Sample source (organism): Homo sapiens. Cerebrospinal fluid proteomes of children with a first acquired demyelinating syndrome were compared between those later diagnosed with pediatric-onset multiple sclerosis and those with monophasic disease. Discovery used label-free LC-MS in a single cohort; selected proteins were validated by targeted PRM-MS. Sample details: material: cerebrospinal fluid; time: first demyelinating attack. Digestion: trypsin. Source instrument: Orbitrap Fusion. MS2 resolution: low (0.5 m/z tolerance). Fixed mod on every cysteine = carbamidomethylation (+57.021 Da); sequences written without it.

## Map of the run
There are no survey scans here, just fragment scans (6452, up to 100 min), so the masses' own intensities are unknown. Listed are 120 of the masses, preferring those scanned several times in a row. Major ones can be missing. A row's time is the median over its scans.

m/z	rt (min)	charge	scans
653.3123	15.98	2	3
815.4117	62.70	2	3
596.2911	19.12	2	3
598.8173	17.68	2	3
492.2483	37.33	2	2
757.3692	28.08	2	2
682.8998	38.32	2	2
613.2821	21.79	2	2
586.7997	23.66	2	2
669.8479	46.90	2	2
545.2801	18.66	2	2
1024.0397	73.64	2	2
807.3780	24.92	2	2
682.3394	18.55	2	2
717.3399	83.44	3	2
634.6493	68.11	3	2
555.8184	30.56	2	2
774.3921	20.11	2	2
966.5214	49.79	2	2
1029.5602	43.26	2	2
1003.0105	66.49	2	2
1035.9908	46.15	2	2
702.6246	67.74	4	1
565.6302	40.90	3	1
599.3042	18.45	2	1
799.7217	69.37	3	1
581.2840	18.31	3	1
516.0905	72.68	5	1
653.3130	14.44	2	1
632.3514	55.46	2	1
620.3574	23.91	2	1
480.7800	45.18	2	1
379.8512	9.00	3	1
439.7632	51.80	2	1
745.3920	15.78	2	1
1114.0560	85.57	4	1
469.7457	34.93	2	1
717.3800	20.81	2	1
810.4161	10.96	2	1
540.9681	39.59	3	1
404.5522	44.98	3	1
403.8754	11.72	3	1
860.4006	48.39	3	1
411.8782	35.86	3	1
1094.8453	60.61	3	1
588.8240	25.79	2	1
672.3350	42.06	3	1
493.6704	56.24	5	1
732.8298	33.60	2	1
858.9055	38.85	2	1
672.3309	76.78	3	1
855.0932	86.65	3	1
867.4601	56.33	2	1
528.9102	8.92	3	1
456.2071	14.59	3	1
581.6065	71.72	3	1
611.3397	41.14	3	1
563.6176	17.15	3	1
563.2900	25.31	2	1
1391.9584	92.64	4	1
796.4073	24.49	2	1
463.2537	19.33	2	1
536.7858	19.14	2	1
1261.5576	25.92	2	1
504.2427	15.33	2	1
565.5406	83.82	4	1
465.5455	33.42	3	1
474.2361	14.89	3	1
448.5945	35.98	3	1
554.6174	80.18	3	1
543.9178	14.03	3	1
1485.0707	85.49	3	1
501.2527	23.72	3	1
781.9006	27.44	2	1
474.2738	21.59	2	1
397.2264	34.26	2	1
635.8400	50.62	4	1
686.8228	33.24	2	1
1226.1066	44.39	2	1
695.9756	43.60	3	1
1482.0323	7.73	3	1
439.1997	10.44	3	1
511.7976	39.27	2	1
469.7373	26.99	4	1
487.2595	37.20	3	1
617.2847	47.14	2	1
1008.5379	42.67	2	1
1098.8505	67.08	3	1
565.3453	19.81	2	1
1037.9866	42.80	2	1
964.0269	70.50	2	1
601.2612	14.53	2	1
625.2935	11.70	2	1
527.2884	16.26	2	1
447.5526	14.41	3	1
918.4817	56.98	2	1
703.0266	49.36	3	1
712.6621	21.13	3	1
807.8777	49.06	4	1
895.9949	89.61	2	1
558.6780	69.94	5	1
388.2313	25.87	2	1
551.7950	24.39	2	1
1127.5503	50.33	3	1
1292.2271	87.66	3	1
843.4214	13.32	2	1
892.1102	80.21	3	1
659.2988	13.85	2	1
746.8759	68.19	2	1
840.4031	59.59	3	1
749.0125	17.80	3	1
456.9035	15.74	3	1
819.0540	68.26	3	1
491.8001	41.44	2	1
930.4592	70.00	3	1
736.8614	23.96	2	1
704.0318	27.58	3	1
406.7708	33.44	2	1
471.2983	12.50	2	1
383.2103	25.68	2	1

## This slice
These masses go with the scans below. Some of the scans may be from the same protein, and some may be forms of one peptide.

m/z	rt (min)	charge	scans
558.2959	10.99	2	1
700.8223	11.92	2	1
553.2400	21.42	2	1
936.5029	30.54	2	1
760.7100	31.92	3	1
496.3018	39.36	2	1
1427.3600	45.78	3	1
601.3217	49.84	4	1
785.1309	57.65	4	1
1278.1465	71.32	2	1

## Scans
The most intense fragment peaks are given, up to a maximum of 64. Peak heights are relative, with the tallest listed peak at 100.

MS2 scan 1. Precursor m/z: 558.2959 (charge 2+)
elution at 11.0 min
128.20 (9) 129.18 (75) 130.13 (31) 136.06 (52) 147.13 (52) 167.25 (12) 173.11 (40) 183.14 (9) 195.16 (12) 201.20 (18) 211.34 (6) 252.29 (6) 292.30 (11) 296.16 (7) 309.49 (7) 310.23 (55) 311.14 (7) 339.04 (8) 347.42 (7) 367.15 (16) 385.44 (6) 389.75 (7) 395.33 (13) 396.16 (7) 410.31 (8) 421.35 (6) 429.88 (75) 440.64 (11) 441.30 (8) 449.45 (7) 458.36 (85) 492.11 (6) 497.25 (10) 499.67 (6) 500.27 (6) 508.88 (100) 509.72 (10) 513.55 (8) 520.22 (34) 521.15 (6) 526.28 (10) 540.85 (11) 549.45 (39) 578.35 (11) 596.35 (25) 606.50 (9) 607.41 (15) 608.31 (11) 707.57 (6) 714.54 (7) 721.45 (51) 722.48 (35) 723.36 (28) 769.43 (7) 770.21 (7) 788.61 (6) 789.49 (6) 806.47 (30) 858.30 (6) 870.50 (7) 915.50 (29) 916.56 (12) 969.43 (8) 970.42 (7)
Possible identities:
#1 VTGHNSPLYK	0.99
Source protein: Chitotriosidase-1 (CHIT1, Q13231)
Fragment matches: 147.13 -> y1 | 310.23 -> y2 | 520.22 -> y4 | 607.41 -> y5 | 721.45 -> y6 | 429.88 -> y7^2 | 915.50 -> y8 | 458.36 -> y8^2 | 508.88 -> y9^2 | 201.20 -> b2 | 395.33 -> b4 | 596.35 -> b6 | 806.47 -> b8 | 969.43 -> b9 | 129.18 -> y1-H2O | 292.30 -> y2-H2O | 183.14 -> b2-H2O | 578.35 -> b6-H2O | 173.11 -> a2 | 549.45 -> parent-H2O^2 | 136.06 -> immonium Y | 521.15 -> y4 isotope | 916.56 -> y8 isotope

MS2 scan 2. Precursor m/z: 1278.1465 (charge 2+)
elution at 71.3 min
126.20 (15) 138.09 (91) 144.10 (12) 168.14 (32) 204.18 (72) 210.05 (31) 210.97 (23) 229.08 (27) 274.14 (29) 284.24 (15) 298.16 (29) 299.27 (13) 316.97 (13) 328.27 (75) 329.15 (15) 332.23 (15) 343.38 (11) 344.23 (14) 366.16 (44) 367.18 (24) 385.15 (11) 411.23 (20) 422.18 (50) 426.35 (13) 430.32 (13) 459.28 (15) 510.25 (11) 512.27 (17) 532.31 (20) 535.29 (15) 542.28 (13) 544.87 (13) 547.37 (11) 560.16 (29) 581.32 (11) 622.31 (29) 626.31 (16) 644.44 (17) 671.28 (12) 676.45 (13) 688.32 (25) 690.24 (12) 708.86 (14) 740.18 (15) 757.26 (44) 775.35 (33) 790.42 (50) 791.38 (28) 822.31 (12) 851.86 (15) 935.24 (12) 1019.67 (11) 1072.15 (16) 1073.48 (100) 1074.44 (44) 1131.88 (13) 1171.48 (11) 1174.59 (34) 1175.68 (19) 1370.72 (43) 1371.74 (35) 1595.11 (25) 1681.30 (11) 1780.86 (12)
Possible identities:
#1 DIVMTQAVFSNPVTLGTSASISCR at M+1	0.80
Fragment matches: 422.18 -> y3 | 535.29 -> y4 | 622.31 -> y5 | 626.31 -> y12^2 | 775.35 -> y15^2 | 229.08 -> b2 | 328.27 -> b3 | 459.28 -> b4 | 560.16 -> b5 | 688.32 -> b6 | 542.28 -> b5-H2O | 671.28 -> b6-NH3 | 532.31 -> a5

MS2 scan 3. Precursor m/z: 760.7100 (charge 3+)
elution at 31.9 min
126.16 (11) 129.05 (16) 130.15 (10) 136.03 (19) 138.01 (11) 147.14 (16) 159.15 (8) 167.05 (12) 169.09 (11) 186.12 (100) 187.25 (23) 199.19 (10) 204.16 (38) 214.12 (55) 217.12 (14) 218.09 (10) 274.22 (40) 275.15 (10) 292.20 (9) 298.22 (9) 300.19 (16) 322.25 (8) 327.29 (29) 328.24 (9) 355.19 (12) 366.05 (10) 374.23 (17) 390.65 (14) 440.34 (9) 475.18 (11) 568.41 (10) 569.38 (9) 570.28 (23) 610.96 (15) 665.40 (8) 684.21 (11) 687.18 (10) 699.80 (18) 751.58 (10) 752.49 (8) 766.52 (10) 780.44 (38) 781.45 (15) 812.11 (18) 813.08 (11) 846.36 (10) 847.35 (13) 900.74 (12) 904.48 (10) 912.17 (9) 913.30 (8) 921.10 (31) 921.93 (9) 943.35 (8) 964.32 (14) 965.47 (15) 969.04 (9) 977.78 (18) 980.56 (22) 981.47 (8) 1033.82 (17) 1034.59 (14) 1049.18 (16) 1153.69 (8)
Possible identities:
#1 NVIIWGNHSSTQYPDVNHAK	0.90
Source protein: Malate dehydrogenase, cytoplasmic (MDH1, P40925)
Fragment matches: 147.14 -> y1 | 355.19 -> y3 | 568.41 -> y5 | 780.44 -> y7 | 943.35 -> y8 | 921.10 -> y16^2 | 977.78 -> y17^2 | 214.12 -> b2 | 327.29 -> b3 | 440.34 -> b4 | 129.05 -> y1-H2O | 186.12 -> a2 | 136.03 -> immonium Y | 159.15 -> immonium W | 781.45 -> y7 isotope

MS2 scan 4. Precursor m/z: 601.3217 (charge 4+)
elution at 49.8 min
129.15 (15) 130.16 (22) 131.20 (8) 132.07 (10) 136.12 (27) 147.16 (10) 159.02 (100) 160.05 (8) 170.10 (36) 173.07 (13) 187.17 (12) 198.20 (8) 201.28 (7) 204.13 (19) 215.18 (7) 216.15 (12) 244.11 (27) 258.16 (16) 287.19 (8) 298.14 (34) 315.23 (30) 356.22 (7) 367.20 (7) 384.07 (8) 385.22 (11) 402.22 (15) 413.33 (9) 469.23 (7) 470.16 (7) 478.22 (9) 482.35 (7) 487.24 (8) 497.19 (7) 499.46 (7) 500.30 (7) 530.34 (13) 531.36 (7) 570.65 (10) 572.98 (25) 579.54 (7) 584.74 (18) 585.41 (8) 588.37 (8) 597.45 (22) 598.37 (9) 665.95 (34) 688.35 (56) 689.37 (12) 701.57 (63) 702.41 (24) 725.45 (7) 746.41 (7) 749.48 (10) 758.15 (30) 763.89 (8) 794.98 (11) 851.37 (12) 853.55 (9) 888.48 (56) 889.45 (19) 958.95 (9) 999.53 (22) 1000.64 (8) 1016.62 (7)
Possible identities:
#1 ASQSINTWLAWYQQKPGKAPK	0.99
Source protein: Immunoglobulin kappa light chain (P0DOX7)
Fragment matches: 147.16 -> y1 | 244.11 -> y2 | 315.23 -> y3 | 500.30 -> y5 | 597.45 -> y6 | 725.45 -> y7 | 853.55 -> y8 | 572.98 -> y10^2 | 665.95 -> y11^2 | 701.57 -> y12^2 | 758.15 -> y13^2 | 851.37 -> y14^2 | 958.95 -> y16^2 | 287.19 -> b3 | 487.24 -> b5 | 888.48 -> b8 | 129.15 -> y1-H2O | 130.16 -> y1-NH3 | 482.35 -> y5-H2O | 356.22 -> b4-H2O | 469.23 -> b5-H2O | 136.12 -> immonium Y | 598.37 -> y6 isotope | 889.45 -> b8 isotope

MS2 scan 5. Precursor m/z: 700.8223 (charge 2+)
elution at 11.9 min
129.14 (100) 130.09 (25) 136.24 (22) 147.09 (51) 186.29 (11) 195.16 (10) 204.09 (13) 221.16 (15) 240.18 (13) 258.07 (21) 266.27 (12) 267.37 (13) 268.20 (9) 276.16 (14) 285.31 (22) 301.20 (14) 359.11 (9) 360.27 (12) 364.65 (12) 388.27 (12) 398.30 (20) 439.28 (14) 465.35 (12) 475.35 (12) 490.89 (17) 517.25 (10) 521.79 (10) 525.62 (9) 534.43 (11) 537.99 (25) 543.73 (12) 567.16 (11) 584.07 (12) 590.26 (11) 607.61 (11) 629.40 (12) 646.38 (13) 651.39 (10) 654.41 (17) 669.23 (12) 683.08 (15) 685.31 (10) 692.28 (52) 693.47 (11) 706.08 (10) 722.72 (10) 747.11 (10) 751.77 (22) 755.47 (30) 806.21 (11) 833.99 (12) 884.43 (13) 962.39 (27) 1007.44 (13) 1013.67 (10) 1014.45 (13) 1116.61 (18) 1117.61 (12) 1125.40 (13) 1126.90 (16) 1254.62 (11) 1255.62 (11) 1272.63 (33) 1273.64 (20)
Possible identities:
#1 QRGPGEGEEGAGEK	0.99
Source protein: Zinc finger RNA-binding protein 2 (ZFR2, Q9UPR6)
Fragment matches: 147.09 -> y1 | 276.16 -> y2 | 590.26 -> y6 | 360.27 -> y7^2 | 962.39 -> y10 | 1116.61 -> y12 | 1272.63 -> y13 | 285.31 -> b2 | 439.28 -> b4 | 1125.40 -> b12 | 1254.62 -> b13 | 129.14 -> y1-H2O | 692.28 -> parent-H2O^2 | 1117.61 -> y12 isotope | 1255.62 -> b13 isotope | 1273.64 -> y13 isotope

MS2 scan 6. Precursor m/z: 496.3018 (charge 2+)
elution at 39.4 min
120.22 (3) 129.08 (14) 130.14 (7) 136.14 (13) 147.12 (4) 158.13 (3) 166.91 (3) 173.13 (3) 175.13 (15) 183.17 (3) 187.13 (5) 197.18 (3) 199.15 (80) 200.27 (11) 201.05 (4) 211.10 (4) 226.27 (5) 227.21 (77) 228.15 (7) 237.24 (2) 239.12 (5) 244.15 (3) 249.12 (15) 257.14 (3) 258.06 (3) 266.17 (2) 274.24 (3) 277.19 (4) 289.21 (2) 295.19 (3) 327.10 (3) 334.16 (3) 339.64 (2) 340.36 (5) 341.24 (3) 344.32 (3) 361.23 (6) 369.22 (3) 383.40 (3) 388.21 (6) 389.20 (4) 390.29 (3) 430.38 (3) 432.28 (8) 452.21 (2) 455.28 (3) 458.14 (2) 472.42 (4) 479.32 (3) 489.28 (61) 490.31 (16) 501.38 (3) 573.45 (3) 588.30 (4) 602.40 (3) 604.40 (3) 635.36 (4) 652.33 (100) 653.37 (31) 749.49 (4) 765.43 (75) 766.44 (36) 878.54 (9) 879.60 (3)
Possible identities:
#1 LLIYKQ[Deamidated]GR	0.90
Source protein: Protein broad-minded (TBC1D32, Q96NH3)
Fragment matches: 175.13 -> y1 | 361.23 -> y3 | 489.28 -> y4 | 652.33 -> y5 | 765.43 -> y6 | 878.54 -> y7 | 227.21 -> b2 | 340.36 -> b3 | 158.13 -> y1-NH3 | 635.36 -> y5-NH3 | 199.15 -> a2 | 136.14 -> immonium Y | 490.31 -> y4 isotope | 653.37 -> y5 isotope | 766.44 -> y6 isotope | 879.60 -> y7 isotope

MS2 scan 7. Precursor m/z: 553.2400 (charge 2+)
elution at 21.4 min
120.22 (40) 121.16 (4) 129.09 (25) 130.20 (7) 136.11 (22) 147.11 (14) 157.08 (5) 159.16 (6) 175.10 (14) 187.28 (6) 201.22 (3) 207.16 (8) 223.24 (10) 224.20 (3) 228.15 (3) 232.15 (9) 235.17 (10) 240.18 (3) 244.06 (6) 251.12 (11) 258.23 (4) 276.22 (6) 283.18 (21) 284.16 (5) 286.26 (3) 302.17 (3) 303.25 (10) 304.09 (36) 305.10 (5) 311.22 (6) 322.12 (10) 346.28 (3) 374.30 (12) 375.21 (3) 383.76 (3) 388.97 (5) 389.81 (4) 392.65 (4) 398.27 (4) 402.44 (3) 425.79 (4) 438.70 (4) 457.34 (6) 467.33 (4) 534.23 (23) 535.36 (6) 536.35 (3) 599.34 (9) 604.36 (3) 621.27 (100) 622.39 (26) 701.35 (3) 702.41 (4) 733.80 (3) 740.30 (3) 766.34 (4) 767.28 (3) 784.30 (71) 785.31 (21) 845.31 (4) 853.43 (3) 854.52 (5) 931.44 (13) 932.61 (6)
Possible identities:
#1 SSFYSCAAGR	0.99
Source protein: Chitotriosidase-1 (CHIT1, Q13231)
Fragment matches: 232.15 -> y2 | 303.25 -> y3 | 374.30 -> y4 | 534.23 -> y5 | 621.27 -> y6 | 311.22 -> y6^2 | 784.30 -> y7 | 392.65 -> y7^2 | 931.44 -> y8 | 322.12 -> b3 | 286.26 -> y3-NH3 | 766.34 -> y7-H2O | 304.09 -> b3-H2O | 467.33 -> b4-H2O | 147.11 -> a2 | 175.10 -> b2 or y1 | 120.22 -> immonium F | 136.11 -> immonium Y | 375.21 -> y4 isotope | 535.36 -> y5 isotope | 622.39 -> y6 isotope | 932.61 -> y8 isotope

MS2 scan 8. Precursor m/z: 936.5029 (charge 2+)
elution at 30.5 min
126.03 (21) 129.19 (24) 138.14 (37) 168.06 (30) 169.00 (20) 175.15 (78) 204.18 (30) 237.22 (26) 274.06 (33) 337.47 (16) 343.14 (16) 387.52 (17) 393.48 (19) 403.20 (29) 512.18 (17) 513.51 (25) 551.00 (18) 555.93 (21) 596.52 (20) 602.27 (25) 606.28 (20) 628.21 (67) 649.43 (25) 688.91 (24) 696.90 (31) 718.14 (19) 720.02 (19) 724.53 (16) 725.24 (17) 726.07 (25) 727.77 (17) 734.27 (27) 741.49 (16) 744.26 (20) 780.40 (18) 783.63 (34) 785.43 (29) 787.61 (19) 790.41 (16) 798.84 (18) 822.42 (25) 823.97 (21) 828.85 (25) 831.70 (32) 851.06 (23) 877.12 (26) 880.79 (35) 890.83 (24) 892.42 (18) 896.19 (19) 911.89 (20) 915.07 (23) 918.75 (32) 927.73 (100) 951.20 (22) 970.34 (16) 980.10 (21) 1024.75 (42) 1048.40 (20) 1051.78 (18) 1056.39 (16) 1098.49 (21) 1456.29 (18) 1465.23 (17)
Possible identities:
#1 HEGSFIQGAEKSISLIR	0.90
Source protein: Complement component C6 (C6, P13671)
Fragment matches: 175.15 -> y1 | 1056.39 -> b10 | 927.73 -> parent-H2O^2

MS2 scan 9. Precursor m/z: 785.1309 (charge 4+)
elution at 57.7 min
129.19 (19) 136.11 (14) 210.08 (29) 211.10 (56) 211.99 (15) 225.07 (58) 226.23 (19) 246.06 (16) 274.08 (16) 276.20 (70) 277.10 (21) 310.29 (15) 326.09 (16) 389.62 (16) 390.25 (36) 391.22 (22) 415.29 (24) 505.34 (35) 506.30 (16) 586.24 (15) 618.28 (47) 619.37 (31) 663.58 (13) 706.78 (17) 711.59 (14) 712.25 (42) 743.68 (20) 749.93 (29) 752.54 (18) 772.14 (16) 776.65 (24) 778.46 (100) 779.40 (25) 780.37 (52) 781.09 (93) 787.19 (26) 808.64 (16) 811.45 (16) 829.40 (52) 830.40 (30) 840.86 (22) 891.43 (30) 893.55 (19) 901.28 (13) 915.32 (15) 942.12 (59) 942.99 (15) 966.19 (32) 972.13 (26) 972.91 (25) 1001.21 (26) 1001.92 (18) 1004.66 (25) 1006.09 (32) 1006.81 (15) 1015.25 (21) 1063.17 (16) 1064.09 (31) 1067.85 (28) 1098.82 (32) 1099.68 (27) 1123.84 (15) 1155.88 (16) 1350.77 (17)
Possible identities:
#1 HSTIFENLANKADRDQYELLCLDNTR at M+1	0.90
Source protein: Serotransferrin (TF, P02787)
Fragment matches: 276.20 -> y2 | 390.25 -> y3 | 505.34 -> y4 | 618.28 -> y5 | 778.46 -> y6 | 891.43 -> y7 | 1004.66 -> y8 | 225.07 -> b2 | 326.09 -> b3 | 586.24 -> b5 | 829.40 -> b7 | 415.29 -> b7^2 | 1123.84 -> b19^2 | 787.19 -> b20^3 | 811.45 -> b7-H2O | 780.37 -> parent-H2O^4 | 136.11 -> immonium Y | 506.30 -> y4 isotope | 779.40 -> y6 isotope | 830.40 -> b7 isotope

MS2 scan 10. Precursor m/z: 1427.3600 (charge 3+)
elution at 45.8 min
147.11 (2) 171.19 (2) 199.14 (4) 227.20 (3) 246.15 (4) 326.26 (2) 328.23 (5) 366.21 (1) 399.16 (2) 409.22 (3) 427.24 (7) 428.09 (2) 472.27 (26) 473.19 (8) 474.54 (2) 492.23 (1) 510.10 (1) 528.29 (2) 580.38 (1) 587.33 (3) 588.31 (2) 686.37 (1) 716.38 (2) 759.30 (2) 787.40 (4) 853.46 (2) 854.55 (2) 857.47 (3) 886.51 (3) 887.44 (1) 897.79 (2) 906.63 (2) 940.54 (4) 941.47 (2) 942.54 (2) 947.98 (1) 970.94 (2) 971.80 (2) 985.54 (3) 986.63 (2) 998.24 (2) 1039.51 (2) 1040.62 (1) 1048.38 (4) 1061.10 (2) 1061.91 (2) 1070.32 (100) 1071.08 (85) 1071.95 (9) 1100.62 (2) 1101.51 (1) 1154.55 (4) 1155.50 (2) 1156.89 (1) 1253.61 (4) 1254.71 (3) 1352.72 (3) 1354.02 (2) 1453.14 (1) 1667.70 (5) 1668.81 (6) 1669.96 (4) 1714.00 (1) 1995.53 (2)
Possible identities:
#1 TPEVTCVVVDVSHEDPEVQFNWYVDGVEVHNAKTKPR	0.90
Fragment matches: 199.14 -> b2 | 328.23 -> b3 | 427.24 -> b4 | 528.29 -> b5 | 787.40 -> b7 | 886.51 -> b8 | 985.54 -> b9 | 1100.62 -> b10 | 1667.70 -> b15 | 409.22 -> b4-H2O | 171.19 -> a2 | 428.09 -> b4 isotope | 887.44 -> b8 isotope | 986.63 -> b9 isotope | 1101.51 -> b10 isotope

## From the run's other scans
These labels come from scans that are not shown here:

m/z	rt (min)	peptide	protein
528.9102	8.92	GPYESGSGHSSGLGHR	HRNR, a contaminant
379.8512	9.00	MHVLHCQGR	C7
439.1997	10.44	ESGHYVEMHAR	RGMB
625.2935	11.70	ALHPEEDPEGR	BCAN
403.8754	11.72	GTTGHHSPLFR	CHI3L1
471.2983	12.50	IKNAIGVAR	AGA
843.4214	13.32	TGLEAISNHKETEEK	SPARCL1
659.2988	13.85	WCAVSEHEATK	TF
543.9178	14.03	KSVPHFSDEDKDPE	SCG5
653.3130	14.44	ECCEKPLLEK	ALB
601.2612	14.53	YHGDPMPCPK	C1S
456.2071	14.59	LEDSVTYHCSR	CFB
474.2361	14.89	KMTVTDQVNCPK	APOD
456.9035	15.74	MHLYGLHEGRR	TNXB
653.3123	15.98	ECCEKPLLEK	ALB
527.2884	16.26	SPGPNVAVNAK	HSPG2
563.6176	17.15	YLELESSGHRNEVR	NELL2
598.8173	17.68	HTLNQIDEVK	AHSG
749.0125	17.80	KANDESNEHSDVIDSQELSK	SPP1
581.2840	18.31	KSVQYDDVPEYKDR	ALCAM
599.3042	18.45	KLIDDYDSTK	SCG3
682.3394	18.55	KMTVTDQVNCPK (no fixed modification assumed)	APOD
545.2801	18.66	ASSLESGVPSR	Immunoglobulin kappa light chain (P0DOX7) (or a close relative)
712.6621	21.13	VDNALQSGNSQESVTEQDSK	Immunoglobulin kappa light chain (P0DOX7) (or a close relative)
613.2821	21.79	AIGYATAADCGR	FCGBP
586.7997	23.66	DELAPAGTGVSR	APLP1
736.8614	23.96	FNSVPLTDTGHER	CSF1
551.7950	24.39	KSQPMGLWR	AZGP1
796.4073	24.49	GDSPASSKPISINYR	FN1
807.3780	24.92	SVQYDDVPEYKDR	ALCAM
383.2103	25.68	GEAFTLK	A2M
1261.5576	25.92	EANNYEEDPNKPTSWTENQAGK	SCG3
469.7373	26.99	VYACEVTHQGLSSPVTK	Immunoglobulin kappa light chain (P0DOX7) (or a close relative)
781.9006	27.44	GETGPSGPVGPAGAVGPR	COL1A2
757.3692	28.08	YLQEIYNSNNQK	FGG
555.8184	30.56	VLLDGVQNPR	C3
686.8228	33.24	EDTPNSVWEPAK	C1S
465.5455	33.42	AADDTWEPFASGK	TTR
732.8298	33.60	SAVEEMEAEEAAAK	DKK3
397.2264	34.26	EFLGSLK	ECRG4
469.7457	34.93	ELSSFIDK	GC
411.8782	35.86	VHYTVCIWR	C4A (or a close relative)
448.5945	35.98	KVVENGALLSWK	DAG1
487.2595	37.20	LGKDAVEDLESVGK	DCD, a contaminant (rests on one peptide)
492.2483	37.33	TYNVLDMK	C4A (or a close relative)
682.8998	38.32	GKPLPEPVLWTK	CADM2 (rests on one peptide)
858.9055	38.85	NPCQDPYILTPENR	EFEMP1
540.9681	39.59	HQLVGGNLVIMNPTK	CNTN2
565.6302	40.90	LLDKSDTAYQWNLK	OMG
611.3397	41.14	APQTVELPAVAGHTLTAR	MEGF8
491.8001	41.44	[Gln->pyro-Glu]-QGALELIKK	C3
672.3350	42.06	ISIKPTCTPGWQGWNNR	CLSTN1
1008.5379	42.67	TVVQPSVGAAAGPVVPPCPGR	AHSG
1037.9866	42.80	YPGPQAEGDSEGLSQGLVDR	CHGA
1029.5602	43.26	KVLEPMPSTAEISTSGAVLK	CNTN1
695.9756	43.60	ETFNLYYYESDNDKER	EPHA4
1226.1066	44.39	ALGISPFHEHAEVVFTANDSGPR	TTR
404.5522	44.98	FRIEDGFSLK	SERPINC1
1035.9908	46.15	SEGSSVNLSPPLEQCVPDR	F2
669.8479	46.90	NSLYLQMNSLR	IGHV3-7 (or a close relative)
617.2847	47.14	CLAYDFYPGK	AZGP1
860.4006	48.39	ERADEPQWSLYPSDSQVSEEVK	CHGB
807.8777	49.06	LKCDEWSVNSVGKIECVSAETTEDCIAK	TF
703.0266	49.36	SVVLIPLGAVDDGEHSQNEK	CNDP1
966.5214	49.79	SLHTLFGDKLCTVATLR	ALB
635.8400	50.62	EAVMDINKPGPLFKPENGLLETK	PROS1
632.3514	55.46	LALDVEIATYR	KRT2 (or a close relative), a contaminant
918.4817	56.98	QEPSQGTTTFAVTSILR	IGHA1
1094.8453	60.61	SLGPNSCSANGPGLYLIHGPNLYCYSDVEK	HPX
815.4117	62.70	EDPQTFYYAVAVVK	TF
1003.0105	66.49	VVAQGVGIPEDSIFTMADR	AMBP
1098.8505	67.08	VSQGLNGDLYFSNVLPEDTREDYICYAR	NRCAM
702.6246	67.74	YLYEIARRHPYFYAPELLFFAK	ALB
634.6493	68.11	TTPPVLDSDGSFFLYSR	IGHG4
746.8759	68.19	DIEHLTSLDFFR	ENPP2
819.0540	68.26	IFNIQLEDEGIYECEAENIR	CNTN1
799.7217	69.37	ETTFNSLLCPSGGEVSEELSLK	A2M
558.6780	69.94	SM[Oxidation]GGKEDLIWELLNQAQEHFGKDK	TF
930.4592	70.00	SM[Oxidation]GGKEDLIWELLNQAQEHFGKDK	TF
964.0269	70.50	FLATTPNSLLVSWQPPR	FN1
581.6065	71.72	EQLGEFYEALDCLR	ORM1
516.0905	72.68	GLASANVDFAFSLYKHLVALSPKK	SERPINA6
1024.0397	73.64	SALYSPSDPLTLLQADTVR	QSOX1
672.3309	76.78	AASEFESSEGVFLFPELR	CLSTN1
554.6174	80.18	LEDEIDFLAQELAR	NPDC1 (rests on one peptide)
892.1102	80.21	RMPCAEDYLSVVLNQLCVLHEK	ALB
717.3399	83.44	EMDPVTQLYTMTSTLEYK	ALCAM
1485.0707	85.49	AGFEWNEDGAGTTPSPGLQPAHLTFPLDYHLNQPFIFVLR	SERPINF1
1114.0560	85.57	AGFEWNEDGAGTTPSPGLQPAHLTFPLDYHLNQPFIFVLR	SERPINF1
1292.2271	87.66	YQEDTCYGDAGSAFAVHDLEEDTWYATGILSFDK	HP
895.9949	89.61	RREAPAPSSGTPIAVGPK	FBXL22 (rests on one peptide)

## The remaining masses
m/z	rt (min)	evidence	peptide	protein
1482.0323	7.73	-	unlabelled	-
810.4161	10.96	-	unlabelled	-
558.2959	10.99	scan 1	VTGHNSPLYK	CHIT1
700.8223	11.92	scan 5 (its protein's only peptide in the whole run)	QRGPGEGEEGAGEK	ZFR2 (rests on one peptide)
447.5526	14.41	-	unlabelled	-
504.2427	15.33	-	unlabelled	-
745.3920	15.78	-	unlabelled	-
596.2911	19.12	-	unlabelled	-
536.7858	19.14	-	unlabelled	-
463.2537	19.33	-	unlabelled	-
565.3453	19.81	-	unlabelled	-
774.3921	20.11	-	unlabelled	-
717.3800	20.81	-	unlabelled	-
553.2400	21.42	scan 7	SSFYSCAAGR	CHIT1
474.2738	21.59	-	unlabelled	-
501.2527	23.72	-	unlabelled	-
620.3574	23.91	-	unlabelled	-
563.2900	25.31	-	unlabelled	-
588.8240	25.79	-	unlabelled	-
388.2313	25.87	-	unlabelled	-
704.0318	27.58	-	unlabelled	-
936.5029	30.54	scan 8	HEGSFIQGAEKSISLIR	C6
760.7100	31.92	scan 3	NVIIWGNHSSTQYPDVNHAK	MDH1
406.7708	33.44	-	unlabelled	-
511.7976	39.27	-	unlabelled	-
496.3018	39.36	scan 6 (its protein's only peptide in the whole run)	LLIYKQ[Deamidated]GR	TBC1D32 (rests on one peptide)
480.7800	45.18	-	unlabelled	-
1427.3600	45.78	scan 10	TPEVTCVVVDVSHEDPEVQFNWYVDGVEVHNAKTKPR	-
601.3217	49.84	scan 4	ASQSINTWLAWYQQKPGKAPK	Immunoglobulin kappa light chain (P0DOX7)
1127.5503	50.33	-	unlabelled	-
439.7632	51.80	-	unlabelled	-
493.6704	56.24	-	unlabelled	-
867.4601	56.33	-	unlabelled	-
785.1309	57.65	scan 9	HSTIFENLANKADRDQYELLCLDNTR at M+1	TF
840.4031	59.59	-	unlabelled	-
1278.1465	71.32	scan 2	DIVMTQAVFSNPVTLGTSASISCR at M+1 (uncertain)	-
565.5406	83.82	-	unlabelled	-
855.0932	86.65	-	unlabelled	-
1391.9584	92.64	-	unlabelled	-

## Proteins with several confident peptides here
- Scans 1 and 7: 2 peptides of Chitotriosidase-1 (CHIT1, Q13231). These scans cover residues 221-230 and 435-444 of its 466 residues.